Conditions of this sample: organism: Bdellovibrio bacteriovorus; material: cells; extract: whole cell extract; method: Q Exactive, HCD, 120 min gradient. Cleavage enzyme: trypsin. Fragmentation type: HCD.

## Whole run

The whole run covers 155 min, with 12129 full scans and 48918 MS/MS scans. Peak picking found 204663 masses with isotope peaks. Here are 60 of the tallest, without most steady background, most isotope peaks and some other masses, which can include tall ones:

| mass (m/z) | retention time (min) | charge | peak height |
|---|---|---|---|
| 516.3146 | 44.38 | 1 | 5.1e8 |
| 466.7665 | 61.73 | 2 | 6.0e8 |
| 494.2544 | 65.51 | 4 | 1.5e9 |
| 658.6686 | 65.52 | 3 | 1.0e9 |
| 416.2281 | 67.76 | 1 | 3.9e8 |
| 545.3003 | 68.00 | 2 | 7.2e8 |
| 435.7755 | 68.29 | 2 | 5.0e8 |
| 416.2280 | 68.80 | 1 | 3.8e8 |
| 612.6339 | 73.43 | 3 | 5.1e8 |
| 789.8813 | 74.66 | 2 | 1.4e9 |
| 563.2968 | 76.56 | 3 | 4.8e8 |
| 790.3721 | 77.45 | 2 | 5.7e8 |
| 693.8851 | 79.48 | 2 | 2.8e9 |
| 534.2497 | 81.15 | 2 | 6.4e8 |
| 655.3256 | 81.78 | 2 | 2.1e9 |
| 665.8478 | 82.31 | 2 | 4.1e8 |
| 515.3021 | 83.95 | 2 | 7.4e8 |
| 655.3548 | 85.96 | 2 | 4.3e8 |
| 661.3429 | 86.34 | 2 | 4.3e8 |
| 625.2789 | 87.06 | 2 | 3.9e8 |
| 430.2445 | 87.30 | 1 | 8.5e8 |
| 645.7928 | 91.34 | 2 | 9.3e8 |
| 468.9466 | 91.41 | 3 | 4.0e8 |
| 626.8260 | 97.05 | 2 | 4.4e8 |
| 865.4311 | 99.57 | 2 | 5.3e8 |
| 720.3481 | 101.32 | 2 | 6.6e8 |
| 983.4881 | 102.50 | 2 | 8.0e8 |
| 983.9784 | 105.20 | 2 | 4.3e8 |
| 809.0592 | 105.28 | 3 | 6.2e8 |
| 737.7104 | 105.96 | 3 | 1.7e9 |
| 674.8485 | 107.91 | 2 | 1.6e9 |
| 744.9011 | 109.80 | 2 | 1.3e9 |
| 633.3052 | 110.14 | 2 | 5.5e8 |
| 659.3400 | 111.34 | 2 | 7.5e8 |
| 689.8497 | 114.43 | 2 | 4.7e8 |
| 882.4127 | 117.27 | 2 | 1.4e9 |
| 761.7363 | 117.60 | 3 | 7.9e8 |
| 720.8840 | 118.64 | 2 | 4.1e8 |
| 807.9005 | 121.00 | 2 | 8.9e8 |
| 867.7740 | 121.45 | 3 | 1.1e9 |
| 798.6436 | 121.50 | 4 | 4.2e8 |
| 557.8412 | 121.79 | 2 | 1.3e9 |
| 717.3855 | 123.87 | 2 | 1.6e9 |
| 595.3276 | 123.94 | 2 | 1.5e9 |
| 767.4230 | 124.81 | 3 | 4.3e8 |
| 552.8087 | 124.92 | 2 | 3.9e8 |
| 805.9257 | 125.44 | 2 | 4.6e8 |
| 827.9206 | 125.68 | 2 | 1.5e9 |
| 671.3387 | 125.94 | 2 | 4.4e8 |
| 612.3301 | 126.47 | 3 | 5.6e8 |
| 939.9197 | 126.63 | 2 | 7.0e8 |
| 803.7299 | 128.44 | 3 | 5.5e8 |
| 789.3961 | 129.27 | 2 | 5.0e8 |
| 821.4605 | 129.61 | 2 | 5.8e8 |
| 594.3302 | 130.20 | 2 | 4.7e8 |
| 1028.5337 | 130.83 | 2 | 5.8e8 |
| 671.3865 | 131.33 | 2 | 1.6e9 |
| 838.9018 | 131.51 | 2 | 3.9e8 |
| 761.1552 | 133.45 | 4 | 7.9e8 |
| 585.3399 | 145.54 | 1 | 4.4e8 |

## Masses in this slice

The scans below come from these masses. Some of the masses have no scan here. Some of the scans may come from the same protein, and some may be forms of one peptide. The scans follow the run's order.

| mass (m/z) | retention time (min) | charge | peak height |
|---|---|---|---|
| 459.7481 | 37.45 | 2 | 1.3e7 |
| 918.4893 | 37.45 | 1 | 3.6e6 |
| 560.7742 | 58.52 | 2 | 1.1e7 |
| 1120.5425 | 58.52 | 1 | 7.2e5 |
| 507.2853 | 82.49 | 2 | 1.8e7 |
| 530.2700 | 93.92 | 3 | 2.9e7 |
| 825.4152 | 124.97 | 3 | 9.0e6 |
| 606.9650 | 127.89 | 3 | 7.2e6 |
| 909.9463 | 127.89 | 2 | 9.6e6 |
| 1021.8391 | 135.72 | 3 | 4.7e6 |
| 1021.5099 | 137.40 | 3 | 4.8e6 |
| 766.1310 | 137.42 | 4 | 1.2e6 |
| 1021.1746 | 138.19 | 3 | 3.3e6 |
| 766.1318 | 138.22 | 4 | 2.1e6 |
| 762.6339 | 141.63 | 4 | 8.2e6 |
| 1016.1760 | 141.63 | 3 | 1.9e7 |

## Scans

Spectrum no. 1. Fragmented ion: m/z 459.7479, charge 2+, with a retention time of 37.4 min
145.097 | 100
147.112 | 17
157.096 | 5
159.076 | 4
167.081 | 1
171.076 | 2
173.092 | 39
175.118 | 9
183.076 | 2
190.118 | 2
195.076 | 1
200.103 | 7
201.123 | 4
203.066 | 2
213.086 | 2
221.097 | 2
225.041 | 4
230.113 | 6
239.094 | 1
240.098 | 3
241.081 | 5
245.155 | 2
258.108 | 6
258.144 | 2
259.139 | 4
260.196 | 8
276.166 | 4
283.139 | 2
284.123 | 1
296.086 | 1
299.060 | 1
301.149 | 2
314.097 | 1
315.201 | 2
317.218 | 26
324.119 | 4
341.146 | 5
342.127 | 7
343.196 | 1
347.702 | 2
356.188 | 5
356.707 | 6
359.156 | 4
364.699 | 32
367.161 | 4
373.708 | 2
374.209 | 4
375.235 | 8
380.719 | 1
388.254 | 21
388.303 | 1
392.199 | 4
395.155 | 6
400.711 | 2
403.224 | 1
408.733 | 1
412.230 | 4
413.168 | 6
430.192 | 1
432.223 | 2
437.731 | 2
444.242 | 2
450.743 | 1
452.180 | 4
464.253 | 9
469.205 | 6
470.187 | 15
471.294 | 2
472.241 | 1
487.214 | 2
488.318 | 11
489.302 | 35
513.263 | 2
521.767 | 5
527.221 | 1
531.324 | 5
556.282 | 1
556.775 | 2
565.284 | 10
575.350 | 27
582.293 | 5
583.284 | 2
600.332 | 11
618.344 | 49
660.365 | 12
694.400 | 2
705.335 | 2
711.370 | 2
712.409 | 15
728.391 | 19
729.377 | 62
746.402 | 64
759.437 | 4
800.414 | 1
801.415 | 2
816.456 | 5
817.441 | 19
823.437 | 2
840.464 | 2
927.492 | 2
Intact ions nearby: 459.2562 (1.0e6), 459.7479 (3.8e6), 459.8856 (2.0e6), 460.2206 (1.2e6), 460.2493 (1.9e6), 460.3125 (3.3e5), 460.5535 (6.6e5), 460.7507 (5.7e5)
Peak assignments: 147.112: y1 +K, 260.196: y2 +L, 317.218: y3 +G, 388.254: y4 +A, 489.302: y5 +T, 245.155: y5 2+, 618.344: y6 +E, 746.402: y7 +Q, 373.708: y7 2+, 817.441: y8 +A, 173.092: b2 +TA, 301.149: b3 +Q, 430.192: b4 +E, 471.294: y5-H2O, 600.332: y6-H2O, 728.391: y7-H2O, 729.377: y7-NH3, 364.699: y7-H2O 2+, 800.414: y8-NH3, 400.711: y8-NH3 2+, 283.139: b3-H2O, 284.123: b3-NH3, 413.168: b4-NH3, 145.097: a2, 450.743: p-H2O 2+, 200.103: internal AQ, 230.113: internal TAG, 240.098: internal QE-H2O, 258.108: internal QE, 341.146: internal QET-H2O, 343.196: internal TAGL, 359.156: internal QET
Peptide: TAQETAGLK
Confidence: 99%

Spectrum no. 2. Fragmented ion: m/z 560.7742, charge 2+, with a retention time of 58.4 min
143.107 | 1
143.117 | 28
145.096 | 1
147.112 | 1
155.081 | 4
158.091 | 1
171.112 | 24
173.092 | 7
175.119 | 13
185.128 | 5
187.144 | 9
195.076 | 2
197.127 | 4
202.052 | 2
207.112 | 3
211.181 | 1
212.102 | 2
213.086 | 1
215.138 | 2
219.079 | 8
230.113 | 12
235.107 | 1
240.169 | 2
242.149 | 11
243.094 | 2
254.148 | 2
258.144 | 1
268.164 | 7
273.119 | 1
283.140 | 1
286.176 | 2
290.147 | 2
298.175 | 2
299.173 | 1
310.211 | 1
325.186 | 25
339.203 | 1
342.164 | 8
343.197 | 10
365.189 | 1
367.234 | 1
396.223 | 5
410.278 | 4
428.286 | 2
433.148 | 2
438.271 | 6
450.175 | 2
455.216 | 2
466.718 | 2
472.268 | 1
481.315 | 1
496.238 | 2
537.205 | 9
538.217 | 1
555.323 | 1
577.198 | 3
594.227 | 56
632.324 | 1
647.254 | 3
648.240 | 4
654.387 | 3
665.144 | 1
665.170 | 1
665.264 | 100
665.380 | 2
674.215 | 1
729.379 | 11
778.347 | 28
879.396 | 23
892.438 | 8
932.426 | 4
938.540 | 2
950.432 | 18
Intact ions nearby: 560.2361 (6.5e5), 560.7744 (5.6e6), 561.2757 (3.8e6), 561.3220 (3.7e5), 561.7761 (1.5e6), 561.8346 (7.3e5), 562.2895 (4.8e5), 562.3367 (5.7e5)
Peak assignments: 175.119: y1 +R, 290.147: y2 +D, 450.175: y3 +C[+57.0215], 537.205: y4 +S, 594.227: y5 +G, 665.264: y6 +A, 778.347: y7 +I, 879.396: y8 +T, 950.432: y9 +A, 171.112: b2 +GI, 242.149: b3 +A, 343.197: b4 +T, 158.091: y1-NH3, 273.119: y2-NH3, 433.148: y3-NH3, 577.198: y5-NH3, 647.254: y6-H2O, 648.240: y6-NH3, 932.426: y9-H2O, 466.718: y9-H2O 2+, 325.186: b4-H2O, 438.271: b5-H2O, 143.117: a2, 145.096: internal AT-CO, 155.081: internal AT-H2O, 173.092: internal AT, 185.128: internal IA, 187.144: internal TI-CO, 197.127: internal TI-H2O, 215.138: internal TI, 268.164: internal IAT-H2O, 286.176: internal IAT
Peptide: GIATIAGSC[+57.0215]DR
Confidence: 99%

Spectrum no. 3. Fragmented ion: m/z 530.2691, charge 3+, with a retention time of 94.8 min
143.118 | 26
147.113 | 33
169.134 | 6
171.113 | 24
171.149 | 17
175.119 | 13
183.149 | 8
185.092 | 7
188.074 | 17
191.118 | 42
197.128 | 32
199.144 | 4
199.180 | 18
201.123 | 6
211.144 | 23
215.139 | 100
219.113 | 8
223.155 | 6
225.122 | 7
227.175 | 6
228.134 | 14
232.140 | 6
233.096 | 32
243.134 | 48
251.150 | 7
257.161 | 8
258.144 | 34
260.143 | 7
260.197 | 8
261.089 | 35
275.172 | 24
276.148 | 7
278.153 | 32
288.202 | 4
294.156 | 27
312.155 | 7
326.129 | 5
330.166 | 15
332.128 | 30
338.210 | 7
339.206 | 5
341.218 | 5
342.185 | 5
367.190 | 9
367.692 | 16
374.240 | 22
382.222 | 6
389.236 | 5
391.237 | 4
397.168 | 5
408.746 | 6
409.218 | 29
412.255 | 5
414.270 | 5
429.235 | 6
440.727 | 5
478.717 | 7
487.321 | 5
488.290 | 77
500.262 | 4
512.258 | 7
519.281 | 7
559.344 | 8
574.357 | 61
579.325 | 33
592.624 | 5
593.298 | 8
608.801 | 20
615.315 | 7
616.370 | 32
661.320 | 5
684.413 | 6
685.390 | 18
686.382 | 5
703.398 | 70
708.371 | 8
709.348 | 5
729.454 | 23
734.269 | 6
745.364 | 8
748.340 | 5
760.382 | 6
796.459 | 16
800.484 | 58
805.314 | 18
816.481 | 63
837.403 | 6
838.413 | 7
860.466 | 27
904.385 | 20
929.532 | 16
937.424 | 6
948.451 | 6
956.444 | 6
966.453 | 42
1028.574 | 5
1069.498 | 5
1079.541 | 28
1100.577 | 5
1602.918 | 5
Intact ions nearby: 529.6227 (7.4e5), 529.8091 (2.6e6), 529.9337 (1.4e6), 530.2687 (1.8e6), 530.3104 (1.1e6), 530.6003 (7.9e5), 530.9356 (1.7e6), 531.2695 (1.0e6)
Peak assignments: 147.113: y1 +K, 278.153: y2 +M, 391.237: y3 +L, 488.290: y4 +P, 684.413: y6 +PV, 615.315: y10 2+, 709.348: y12 2+ +GM, 171.113: b2 +VA, 228.134: b3 +G, 904.385: b8, 260.143: y2-H2O, 143.118: a2
Peptide: VAGMHFM[+15.9949]NPVPLMK via the M+1 peak
Confidence: 85%

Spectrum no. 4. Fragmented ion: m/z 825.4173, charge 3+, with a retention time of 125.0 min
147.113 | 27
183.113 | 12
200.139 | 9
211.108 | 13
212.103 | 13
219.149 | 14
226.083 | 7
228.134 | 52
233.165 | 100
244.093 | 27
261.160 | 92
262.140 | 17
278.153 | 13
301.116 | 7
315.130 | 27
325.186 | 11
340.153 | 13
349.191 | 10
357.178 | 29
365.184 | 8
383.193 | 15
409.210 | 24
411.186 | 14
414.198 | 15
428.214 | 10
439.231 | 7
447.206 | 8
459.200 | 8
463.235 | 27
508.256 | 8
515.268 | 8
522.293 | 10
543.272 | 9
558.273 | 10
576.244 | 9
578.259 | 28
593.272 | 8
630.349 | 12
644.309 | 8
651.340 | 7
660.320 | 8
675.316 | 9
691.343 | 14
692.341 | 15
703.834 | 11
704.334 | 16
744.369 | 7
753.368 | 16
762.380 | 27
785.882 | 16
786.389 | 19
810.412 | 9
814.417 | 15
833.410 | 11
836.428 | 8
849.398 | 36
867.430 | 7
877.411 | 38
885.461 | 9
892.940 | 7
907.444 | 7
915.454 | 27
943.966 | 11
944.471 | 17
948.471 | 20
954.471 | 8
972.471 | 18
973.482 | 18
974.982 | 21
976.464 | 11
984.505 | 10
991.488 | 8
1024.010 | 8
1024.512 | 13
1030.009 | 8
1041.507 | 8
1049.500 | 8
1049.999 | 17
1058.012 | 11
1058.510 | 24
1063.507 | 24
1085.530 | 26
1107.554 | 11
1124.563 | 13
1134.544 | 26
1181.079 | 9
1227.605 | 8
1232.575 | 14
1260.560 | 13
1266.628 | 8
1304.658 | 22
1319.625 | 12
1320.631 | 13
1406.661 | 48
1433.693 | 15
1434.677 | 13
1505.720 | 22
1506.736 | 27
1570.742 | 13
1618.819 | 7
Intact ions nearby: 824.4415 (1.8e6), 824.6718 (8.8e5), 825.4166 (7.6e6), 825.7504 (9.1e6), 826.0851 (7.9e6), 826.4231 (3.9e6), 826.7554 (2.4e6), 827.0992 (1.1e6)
Peak assignments: 147.113: y1 +K, 278.153: y2 +M, 349.191: y3 +A, 463.235: y4 +N, 578.259: y5 +D, 691.343: y6 +I, 762.380: y7 +A, 877.411: y8 +D, 976.464: y9 +V, 1063.507: y10 +S, 1134.544: y11 +A, 1304.658: y13 +GI, 1433.693: y14 +E, 1570.742: y15 +H, 785.882: y15 2+, 892.940: y17 2+ +TL, 1024.010: y19 2+ +VY, 1181.079: y22 2+ +NEA, 228.134: b2 +IN, 357.178: b3 +E, 428.214: b4 +A, 1227.605: b11, 744.369: y7-H2O, 644.309: y13-NH3 2+, 833.410: y16-H2O 2+, 211.108: b2-NH3, 340.153: b3-NH3, 411.186: b4-NH3, 1024.512: b9-NH3, 200.139: a2, 301.116: internal DNA, 315.130: internal NEA, 414.198: internal NEAV, 786.389: y15 2+ M+1
Peptide: INEAVYTLHEGIASVDAIDNAMK
Confidence: 90%

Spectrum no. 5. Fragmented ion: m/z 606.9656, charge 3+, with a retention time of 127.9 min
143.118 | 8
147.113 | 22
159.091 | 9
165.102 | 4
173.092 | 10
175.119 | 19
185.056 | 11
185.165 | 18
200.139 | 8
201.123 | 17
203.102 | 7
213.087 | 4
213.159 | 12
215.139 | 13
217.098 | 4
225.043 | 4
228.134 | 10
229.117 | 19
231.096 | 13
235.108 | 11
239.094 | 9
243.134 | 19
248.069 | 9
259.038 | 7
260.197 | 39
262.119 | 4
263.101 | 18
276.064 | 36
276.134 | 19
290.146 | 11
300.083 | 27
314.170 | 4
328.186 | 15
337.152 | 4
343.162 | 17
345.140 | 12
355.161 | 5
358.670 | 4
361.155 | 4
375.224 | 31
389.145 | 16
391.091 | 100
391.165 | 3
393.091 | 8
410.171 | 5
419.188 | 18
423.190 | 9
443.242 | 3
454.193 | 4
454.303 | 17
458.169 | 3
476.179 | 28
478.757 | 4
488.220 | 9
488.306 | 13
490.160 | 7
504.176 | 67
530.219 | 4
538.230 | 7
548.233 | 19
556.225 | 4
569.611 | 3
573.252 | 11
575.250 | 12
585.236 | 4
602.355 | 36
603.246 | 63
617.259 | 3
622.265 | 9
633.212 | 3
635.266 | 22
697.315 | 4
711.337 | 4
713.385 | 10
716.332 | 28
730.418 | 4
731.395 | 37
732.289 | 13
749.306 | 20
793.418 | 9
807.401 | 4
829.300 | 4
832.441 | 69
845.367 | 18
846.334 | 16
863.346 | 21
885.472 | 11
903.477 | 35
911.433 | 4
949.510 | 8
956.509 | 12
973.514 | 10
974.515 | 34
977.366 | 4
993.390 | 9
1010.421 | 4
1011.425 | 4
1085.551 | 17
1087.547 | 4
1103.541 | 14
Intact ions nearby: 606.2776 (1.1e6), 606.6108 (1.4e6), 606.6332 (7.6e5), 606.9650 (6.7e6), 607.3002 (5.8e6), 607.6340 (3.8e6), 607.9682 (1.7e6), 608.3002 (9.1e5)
Peak assignments: 147.113: y1 +K, 260.197: y2 +L, 375.224: y3 +D, 488.306: y4 +I, 602.355: y5 +N, 731.395: y6 +E, 832.441: y7 +T, 903.477: y8 +A, 974.515: y9 +A, 276.064: b2 +DC[+57.0215], 391.091: b3 +D, 504.176: b4 +I, 603.246: b5 +V, 716.332: b6 +I, 845.367: b7 +E, 713.385: y6-H2O, 885.472: y8-H2O, 443.242: y8-H2O 2+, 956.509: y9-H2O, 478.757: y9-H2O 2+, 1085.551: y10-H2O, 585.236: b5-H2O, 248.069: a2, 476.179: a4, 575.250: a5, 173.092: internal AT, 185.165: internal IV-CO, 200.139: internal NI-CO, 201.123: internal DI-CO, 203.102: internal TE-CO, 213.087: internal TE-H2O, 213.159: internal IV, 215.139: internal IE-CO, 228.134: internal NI, 229.117: internal DI, 231.096: internal TE, 243.134: internal IE, 314.170: internal IEA, 328.186: internal DIV, 343.162: internal NID, 345.140: internal TEN, 488.220: internal C[+57.0215]DIV
Peptide: DC[+57.0215]DIVIEAATENIDLK
Confidence: 99%
Likely interfering peptide: FDFQVGLFNNSEEDR (3+, m/z 606.28): 175.119: y1, 263.101: b2, 290.146: y2, 410.171: b3, 419.188: y3, 538.230: b4, 548.233: y4, 635.266: y5, 749.306: y6, 807.401: b7, 863.346: y7, 1010.421: y8

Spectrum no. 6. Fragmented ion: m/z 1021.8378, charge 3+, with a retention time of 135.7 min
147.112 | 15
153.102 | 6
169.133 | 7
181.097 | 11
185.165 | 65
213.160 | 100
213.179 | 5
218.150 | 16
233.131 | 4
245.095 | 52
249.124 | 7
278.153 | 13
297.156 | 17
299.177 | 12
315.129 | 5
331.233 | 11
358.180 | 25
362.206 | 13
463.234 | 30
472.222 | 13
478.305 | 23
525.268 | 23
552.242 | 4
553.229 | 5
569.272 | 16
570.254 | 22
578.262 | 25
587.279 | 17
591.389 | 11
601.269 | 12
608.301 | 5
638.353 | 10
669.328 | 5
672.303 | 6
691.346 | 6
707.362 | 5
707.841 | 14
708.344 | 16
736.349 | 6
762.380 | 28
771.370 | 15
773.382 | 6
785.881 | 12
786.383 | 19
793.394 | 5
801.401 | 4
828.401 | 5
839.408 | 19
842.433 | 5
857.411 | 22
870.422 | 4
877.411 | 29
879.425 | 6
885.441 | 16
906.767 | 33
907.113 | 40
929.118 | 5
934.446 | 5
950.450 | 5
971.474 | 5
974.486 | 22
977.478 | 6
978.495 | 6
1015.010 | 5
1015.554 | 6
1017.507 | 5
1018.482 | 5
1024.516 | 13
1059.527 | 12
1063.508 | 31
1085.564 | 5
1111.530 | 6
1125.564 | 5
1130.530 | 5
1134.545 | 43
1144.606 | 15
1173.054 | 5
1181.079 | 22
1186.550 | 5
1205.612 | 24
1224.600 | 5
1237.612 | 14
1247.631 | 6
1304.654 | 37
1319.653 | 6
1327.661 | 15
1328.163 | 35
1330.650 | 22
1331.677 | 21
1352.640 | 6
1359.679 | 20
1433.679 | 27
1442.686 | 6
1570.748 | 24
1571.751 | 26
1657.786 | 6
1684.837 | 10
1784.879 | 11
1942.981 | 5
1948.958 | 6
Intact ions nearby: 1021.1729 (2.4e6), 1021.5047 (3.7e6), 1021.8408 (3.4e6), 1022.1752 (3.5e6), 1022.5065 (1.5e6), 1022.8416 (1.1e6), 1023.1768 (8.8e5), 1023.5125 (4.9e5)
Peak assignments: 147.112: y1 +K, 278.153: y2 +M, 463.234: y4 +NA, 578.262: y5 +D, 691.346: y6 +I, 762.380: y7 +A, 877.411: y8 +D, 1063.508: y10 +SV, 1134.545: y11 +A, 1247.631: y12 +I, 1304.654: y13 +G, 1433.679: y14 +E, 1570.748: y15 +H, 785.881: y15 2+, 842.433: y16 2+ +L, 1784.879: y17 +T, 974.486: y18 2+ +Y, 1059.527: y20 2+ +AV, 1181.079: y22 2+ +NE, 1237.612: y23 2+ +I, 1359.679: y25 2+ +PM[+15.9949], 950.450: y26 3+ +M, 213.160: b2 +VL, 879.425: b15 2+, 708.344: y14-H2O 2+, 1015.010: y19-H2O 2+, 1327.661: y25-CH4SO 2+, 870.422: b15-H2O 2+, 185.165: a2, 245.095: internal PM[+15.9949], 315.129: internal NEA, 358.180: internal PM[+15.9949]I, 472.222: internal PM[+15.9949]IN, 601.269: internal PM[+15.9949]INE, 672.303: internal PM[+15.9949]INEA, 786.383: y15 2+ M+1, 1328.163: y25-CH4SO 2+ M+1, 1571.751: y15 M+1
Peptide: VLMPM[+15.9949]INEAVYTLHEGIASVDAIDNAMK via the M+2 peak
Confidence: 90%
Other contenders: VLM[+15.9949]PMINEAVYTLHEGIASVDAIDNAMK via the M+2 peak (5%)

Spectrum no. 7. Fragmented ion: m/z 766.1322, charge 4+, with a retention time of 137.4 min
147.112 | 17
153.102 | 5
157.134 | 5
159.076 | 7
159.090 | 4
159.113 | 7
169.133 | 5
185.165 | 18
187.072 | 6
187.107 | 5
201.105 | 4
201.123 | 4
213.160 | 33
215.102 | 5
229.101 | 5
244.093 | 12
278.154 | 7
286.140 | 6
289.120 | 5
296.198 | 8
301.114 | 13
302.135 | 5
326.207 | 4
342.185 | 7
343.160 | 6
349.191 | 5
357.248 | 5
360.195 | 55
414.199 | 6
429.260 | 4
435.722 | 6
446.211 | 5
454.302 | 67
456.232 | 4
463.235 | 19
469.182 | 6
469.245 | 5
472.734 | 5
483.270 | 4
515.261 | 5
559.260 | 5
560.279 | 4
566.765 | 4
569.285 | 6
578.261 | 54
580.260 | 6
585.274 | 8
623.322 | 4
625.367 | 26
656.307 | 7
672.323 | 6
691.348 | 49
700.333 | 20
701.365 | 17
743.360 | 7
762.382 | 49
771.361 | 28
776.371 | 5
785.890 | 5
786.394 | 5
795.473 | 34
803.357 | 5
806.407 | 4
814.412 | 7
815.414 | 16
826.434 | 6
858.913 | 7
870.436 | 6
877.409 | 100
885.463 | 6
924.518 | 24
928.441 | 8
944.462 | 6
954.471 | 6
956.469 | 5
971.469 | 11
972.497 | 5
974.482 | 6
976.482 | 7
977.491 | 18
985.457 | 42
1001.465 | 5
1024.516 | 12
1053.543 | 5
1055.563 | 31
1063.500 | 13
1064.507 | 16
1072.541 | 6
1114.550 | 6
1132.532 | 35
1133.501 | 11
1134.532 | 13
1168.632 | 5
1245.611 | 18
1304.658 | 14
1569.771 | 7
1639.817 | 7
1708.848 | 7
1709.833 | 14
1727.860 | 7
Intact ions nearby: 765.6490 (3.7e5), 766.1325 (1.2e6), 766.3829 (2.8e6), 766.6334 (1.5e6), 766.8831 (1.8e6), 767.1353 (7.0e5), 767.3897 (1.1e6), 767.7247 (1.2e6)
Against scan 4, the neutral mass is about 587.27 Da heavier. Shared peaks include that scan's y6, y7, y8, y9, y10, y11, y13 and y15 2+. Shifted by that mass: that scan's b2 to 815.414 (b7 here), b3 to 944.462 (b8 here).
Peak assignments: 147.112: y1 +K, 278.154: y2 +M, 349.191: y3 +A, 463.235: y4 +N, 578.261: y5 +D, 691.348: y6 +I, 762.382: y7 +A, 877.409: y8 +D, 976.482: y9 +V, 1063.500: y10 +S, 1134.532: y11 +A, 1304.658: y13 +GI, 785.890: y15 2+ +HE, 974.482: y18 2+ +YTL, 213.160: b2 +VL, 360.195: b3 +M[+15.9949], 701.365: b6 +PMI, 815.414: b7 +N, 944.462: b8 +E, 1114.550: b10 +AV, 446.211: y4-NH3, 559.260: y11-NH3 2+, 296.198: b3-CH4SO, 342.185: b3-H2O, 806.407: b14-NH3 2+, 870.436: b15-H2O 2+, 185.165: a2, 159.076: internal AS, 159.113: internal SV-CO, 187.072: internal EG, 187.107: internal SV, 201.105: internal PM-CO, 215.102: internal VD, 229.101: internal PM, 244.093: internal NE, 286.140: internal VDA, 301.114: internal DNA, 302.135: internal SVD, 343.160: internal IDN, 414.199: internal NEAV, 515.261: internal YTLH, 585.274: internal PMINE, 656.307: internal PMINEA, 786.394: y15 2+ M+1, 1064.507: y10 M+1
Peptide: VLM[+15.9949]PMINEAVYTLHEGIASVDAIDNAMK
Confidence: 98%

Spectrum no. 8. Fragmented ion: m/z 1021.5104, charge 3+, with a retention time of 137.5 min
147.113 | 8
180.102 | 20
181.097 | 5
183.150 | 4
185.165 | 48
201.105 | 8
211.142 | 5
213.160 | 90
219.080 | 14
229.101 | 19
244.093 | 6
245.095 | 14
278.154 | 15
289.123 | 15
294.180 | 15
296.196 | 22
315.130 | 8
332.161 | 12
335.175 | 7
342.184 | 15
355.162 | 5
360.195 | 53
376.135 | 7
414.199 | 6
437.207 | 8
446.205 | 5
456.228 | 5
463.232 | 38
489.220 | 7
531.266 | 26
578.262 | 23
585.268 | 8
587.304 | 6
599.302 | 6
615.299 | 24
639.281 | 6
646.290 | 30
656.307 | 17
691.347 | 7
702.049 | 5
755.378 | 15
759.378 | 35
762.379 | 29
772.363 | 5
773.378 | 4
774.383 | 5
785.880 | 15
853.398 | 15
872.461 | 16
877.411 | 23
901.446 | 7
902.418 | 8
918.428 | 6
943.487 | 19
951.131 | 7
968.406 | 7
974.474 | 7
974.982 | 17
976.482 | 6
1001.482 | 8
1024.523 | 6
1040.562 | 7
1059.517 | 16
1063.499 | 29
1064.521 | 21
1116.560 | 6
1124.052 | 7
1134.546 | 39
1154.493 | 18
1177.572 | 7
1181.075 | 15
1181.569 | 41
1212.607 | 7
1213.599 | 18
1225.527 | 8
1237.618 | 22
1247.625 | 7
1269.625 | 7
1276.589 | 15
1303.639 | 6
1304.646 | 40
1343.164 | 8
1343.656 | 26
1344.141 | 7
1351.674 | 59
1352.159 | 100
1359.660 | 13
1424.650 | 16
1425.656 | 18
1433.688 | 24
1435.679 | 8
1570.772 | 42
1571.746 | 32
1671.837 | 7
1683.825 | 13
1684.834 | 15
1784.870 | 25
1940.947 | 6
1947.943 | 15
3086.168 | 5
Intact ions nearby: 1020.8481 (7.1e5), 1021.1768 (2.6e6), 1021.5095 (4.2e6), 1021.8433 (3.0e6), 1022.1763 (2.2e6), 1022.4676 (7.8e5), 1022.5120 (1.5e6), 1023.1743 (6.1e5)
Peak assignments: 147.113: y1 +K, 278.154: y2 +M, 463.232: y4 +NA, 578.262: y5 +D, 691.347: y6 +I, 762.379: y7 +A, 877.411: y8 +D, 976.482: y9 +V, 1063.499: y10 +S, 1134.546: y11 +A, 1247.625: y12 +I, 1304.646: y13 +G, 1433.688: y14 +E, 1570.772: y15 +H, 785.880: y15 2+, 1683.825: y16 +L, 1784.870: y17 +T, 1947.943: y18 +Y, 974.474: y18 2+, 1059.517: y20 2+ +AV, 1124.052: y21 2+ +E, 1181.075: y22 2+ +N, 1237.618: y23 2+ +I, 1351.674: y25 2+ +PM, 901.446: y25 3+, 213.160: b2 +VL, 360.195: b3 +M[+15.9949], 332.161: y3-NH3, 446.205: y4-NH3, 1343.164: y25-NH3 2+, 296.196: b3-CH4SO, 342.184: b3-H2O, 1177.572: b22-NH3 2+, 185.165: a2, 201.105: internal PM-CO, 229.101: internal PM, 244.093: internal NE, 245.095: internal M[+15.9949]P, 315.130: internal NEA, 376.135: internal M[+15.9949]PM, 414.199: internal NEAV, 456.228: internal PMIN, 489.220: internal LM[+15.9949]PM, 585.268: internal PMINE, 656.307: internal PMINEA, 974.982: y18 2+ M+1, 1181.569: y22 2+ M+1, 1343.656: y25-NH3 2+ M+1, 1684.834: y16 M+1
Peptide: VLM[+15.9949]PMINEAVYTLHEGIASVDAIDNAMK via the M+1 peak
Confidence: 95%

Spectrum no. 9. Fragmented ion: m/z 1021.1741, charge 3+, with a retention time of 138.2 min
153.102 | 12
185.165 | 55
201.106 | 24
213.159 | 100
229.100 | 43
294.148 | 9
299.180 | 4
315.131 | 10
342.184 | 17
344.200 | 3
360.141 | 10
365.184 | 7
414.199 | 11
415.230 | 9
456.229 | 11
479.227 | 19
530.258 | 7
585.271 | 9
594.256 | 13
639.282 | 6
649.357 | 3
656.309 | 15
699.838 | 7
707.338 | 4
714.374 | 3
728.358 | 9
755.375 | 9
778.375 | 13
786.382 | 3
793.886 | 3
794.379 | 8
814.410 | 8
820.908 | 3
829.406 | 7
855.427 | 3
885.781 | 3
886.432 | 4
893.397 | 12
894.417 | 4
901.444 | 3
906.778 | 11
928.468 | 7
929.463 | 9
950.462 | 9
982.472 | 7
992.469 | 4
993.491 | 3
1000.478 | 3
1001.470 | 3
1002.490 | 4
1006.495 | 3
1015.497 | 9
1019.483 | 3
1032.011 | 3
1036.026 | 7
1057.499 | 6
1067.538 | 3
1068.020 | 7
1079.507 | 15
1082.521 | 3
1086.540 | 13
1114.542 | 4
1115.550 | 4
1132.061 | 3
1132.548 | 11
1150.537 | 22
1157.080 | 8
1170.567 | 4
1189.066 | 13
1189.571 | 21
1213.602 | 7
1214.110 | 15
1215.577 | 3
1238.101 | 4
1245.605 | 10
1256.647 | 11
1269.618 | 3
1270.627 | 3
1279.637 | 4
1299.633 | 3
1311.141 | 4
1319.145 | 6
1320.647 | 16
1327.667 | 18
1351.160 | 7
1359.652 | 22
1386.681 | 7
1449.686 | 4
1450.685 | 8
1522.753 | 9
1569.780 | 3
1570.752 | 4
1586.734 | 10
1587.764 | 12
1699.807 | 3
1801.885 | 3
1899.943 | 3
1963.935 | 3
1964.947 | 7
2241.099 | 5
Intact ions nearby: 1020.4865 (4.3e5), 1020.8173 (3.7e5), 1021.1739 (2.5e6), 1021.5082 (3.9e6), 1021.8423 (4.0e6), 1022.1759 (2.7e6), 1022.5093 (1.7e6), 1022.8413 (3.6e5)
Peak assignments: 294.148: y2 +M[+15.9949]K, 365.184: y3 +A, 479.227: y4 +N, 594.256: y5 +D, 707.338: y6 +I, 778.375: y7 +A, 893.397: y8 +D, 992.469: y9 +V, 1079.507: y10 +S, 1150.537: y11 +A, 1320.647: y13 +GI, 1449.686: y14 +E, 1586.734: y15 +H, 793.886: y15 2+, 1699.807: y16 +L, 1963.935: y18 +YT, 982.472: y18 2+, 1032.011: y19 2+ +V, 1067.538: y20 2+ +A, 1132.061: y21 2+ +E, 1189.066: y22 2+ +N, 1245.605: y23 2+ +I, 1311.141: y24 2+ +M, 1359.652: y25 2+ +P, 906.778: y25 3+, 213.159: b2 +VL, 344.200: b3 +M, 928.468: b8, 415.230: y4-CH4SO, 530.258: y5-CH4SO, 714.374: y7-CH4SO, 829.406: y8-CH4SO, 1086.540: y11-CH4SO, 1256.647: y13-CH4SO, 1522.753: y15-CH4SO, 1899.943: y18-CH4SO, 1351.160: y25-NH3 2+, 185.165: a2, 1015.497: p-NH3 3+, 201.106: internal MP-CO, 229.100: internal MP, 315.131: internal NEA, 342.184: internal LMP, 360.141: internal MPM, 414.199: internal NEAV, 456.229: internal PMIN, 585.271: internal PMINE, 656.309: internal PMINEA, 1189.571: y22 2+ M+1, 1964.947: y18 M+1
Peptide: VLMPMINEAVYTLHEGIASVDAIDNAM[+15.9949]K
Confidence: 99%

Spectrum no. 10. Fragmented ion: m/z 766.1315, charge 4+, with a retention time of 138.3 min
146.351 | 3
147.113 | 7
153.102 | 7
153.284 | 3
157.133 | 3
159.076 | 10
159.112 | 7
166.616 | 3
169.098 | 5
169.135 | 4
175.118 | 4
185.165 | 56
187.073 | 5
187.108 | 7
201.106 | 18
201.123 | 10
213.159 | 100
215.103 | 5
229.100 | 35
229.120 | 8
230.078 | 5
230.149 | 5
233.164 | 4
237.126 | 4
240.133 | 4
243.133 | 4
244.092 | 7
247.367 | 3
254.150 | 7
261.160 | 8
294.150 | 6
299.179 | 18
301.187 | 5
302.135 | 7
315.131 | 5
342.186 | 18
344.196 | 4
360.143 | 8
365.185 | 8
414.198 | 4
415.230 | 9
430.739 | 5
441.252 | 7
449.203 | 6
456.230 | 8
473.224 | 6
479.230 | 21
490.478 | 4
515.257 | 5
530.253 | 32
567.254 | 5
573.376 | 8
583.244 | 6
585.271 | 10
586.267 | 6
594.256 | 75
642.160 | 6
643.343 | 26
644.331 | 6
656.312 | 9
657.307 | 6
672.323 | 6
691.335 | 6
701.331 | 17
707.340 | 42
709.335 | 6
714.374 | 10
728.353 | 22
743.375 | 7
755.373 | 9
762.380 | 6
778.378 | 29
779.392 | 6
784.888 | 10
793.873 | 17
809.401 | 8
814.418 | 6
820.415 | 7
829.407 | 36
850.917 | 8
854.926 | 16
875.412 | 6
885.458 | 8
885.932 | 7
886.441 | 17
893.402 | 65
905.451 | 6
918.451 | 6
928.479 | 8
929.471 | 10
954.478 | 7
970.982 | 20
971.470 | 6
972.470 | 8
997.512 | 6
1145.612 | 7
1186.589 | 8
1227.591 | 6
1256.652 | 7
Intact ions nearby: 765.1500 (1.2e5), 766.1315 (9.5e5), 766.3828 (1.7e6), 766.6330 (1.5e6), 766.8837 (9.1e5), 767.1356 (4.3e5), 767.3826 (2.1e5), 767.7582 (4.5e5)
The same neutral mass as scan 9, at another charge and at about the same time. Shared peaks include scan 9's y2, y3, y4, y5, y6, y7, y8 and y15 2+.
Peak assignments: 147.113: y1 +K, 294.150: y2 +M[+15.9949], 365.185: y3 +A, 479.230: y4 +N, 594.256: y5 +D, 707.340: y6 +I, 778.378: y7 +A, 893.402: y8 +D, 793.873: y15 2+, 213.159: b2 +VL, 344.196: b3 +M, 441.252: b4 +P, 230.149: y2-CH4SO, 301.187: y3-CH4SO, 415.230: y4-CH4SO, 643.343: y6-CH4SO, 714.374: y7-CH4SO, 829.407: y8-CH4SO, 928.479: y9-CH4SO, 567.254: y11-NH3 2+, 1256.652: y13-CH4SO, 185.165: a2, 302.135: internal SVD, 315.131: internal NEA, 342.186: internal LMP, 360.143: internal MPM, 414.198: internal NEAV, 456.230: internal PMIN, 473.224: internal LMPM, 585.271: internal PMINE, 656.312: internal PMINEA
Peptide: VLMPMINEAVYTLHEGIASVDAIDNAM[+15.9949]K
Confidence: 90%

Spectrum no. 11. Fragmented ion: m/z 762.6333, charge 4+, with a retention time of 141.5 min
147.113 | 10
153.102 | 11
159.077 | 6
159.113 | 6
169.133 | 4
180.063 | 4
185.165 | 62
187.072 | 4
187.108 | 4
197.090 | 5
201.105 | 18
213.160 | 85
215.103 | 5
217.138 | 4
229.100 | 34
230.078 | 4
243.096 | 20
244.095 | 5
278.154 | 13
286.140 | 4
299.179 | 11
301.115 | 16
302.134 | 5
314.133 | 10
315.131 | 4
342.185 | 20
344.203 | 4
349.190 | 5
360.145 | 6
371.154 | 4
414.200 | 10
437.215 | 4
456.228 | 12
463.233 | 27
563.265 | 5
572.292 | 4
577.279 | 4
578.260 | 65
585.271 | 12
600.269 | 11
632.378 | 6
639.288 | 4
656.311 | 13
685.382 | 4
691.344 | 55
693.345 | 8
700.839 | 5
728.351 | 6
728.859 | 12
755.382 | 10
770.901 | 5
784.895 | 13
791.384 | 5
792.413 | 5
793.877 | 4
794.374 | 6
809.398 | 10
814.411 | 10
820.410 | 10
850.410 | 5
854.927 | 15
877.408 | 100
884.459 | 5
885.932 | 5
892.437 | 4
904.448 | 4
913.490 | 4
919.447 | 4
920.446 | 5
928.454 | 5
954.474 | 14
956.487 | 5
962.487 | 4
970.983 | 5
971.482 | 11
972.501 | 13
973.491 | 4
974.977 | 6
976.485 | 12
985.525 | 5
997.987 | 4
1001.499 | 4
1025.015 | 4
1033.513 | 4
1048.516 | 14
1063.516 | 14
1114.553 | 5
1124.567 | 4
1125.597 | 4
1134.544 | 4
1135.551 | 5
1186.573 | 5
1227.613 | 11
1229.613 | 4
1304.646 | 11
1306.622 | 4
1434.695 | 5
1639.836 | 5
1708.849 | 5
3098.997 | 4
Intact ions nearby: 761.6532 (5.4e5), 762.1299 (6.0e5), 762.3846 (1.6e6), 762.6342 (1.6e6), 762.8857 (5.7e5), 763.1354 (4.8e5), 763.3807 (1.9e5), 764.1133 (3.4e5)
Peak assignments: 147.113: y1 +K, 278.154: y2 +M, 349.190: y3 +A, 463.233: y4 +N, 578.260: y5 +D, 691.344: y6 +I, 877.408: y8 +DA, 976.485: y9 +V, 1063.516: y10 +S, 1134.544: y11 +A, 1304.646: y13 +GI, 213.160: b2 +VL, 344.203: b3 +M, 572.292: b5 +PM, 685.382: b6 +I, 928.454: b8 +NE, 956.487: b17 2+, 1229.613: y12-H2O, 185.165: a2, 159.077: internal AS, 159.113: internal SV-CO, 187.072: internal EG, 187.108: internal SV, 201.105: internal MP-CO, 215.103: internal VD, 229.100: internal MP, 230.078: internal DN, 244.095: internal NE, 286.140: internal VDA, 301.115: internal DNA, 302.134: internal SVD, 315.131: internal NEA, 342.185: internal LMP, 414.200: internal NEAV, 437.215: internal LHEG, 456.228: internal PMIN, 585.271: internal PMINE, 656.311: internal PMINEA, 1135.551: y11 M+1
Peptide: VLMPMINEAVYTLHEGIASVDAIDNAMK via the M+2 peak
Confidence: 99%

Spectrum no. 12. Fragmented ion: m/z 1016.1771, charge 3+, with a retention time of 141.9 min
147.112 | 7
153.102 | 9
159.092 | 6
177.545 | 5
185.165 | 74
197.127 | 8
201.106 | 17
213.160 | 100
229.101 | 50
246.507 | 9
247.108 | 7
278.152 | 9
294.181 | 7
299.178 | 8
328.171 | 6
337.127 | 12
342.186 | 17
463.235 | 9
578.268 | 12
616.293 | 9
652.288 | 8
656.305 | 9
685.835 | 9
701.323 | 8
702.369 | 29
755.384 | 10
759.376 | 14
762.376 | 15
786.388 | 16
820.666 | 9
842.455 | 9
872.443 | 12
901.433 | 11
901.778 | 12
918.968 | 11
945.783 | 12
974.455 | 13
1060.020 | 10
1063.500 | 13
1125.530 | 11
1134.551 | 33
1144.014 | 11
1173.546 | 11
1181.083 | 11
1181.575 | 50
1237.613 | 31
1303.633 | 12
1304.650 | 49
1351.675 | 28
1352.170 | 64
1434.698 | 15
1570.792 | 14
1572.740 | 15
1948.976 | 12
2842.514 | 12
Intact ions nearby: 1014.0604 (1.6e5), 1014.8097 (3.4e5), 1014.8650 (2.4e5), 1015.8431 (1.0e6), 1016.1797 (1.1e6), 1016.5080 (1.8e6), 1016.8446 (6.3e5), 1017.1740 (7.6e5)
Peak assignments: 147.112: y1 +K, 278.152: y2 +M, 463.235: y4 +NA, 578.268: y5 +D, 762.376: y7 +AI, 1063.500: y10 +SVD, 1134.551: y11 +A, 1304.650: y13 +GI, 1181.083: y22 2+, 1237.613: y23 2+ +I, 1351.675: y25 2+ +PM, 213.160: b2 +VL, 185.165: a2, 342.186: internal LMP, 656.305: internal PMINEA, 1181.575: y22 2+ M+1, 1352.170: y25 2+ M+1
Peptide: VLMPMINEAVYTLHEGIASVDAIDNAMK via the M+1 peak
Confidence: 90%

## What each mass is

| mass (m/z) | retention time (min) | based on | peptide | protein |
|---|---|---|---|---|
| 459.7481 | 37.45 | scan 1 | TAQETAGLK | 3-hydroxybutyryl-CoA dehydrogenase (Q6MM00) |
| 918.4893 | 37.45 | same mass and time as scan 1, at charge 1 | TAQETAGLK | 3-hydroxybutyryl-CoA dehydrogenase (Q6MM00) |
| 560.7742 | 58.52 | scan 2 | GIATIAGSC[+57.0215]DR | 3-hydroxybutyryl-CoA dehydrogenase (Q6MM00) |
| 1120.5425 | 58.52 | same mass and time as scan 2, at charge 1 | GIATIAGSC[+57.0215]DR | 3-hydroxybutyryl-CoA dehydrogenase (Q6MM00) |
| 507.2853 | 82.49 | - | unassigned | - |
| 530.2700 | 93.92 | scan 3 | VAGMHFM[+15.9949]NPVPLMK via the M+1 peak | 3-hydroxybutyryl-CoA dehydrogenase (Q6MM00) |
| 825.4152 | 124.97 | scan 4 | INEAVYTLHEGIASVDAIDNAMK | 3-hydroxybutyryl-CoA dehydrogenase (Q6MM00) |
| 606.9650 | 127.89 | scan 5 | DC[+57.0215]DIVIEAATENIDLK | 3-hydroxybutyryl-CoA dehydrogenase (Q6MM00) |
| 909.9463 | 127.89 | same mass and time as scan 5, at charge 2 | DC[+57.0215]DIVIEAATENIDLK | 3-hydroxybutyryl-CoA dehydrogenase (Q6MM00) |
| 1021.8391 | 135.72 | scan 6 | VLMPM[+15.9949]INEAVYTLHEGIASVDAIDNAMK via the M+2 peak (site uncertain) | 3-hydroxybutyryl-CoA dehydrogenase (Q6MM00) |
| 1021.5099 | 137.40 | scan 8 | VLM[+15.9949]PMINEAVYTLHEGIASVDAIDNAMK via the M+1 peak | 3-hydroxybutyryl-CoA dehydrogenase (Q6MM00) |
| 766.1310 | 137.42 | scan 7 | VLM[+15.9949]PMINEAVYTLHEGIASVDAIDNAMK | 3-hydroxybutyryl-CoA dehydrogenase (Q6MM00) |
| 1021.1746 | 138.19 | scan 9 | VLMPMINEAVYTLHEGIASVDAIDNAM[+15.9949]K | 3-hydroxybutyryl-CoA dehydrogenase (Q6MM00) |
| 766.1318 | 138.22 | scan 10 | VLMPMINEAVYTLHEGIASVDAIDNAM[+15.9949]K | 3-hydroxybutyryl-CoA dehydrogenase (Q6MM00) |
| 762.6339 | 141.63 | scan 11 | VLMPMINEAVYTLHEGIASVDAIDNAMK via the M+2 peak | 3-hydroxybutyryl-CoA dehydrogenase (Q6MM00) |
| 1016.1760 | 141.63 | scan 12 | VLMPMINEAVYTLHEGIASVDAIDNAMK via the M+1 peak | 3-hydroxybutyryl-CoA dehydrogenase (Q6MM00) |

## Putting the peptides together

- Scans 1, 2, 3, 4, 5, 6, 7, 8, 9, 10, 11 and 12: 6 peptides of 3-hydroxybutyryl-CoA dehydrogenase (Bd1850, Q6MM00). These scans cover residues 42-52, 73-97, 136-149 and 193-220 of its 286 residues.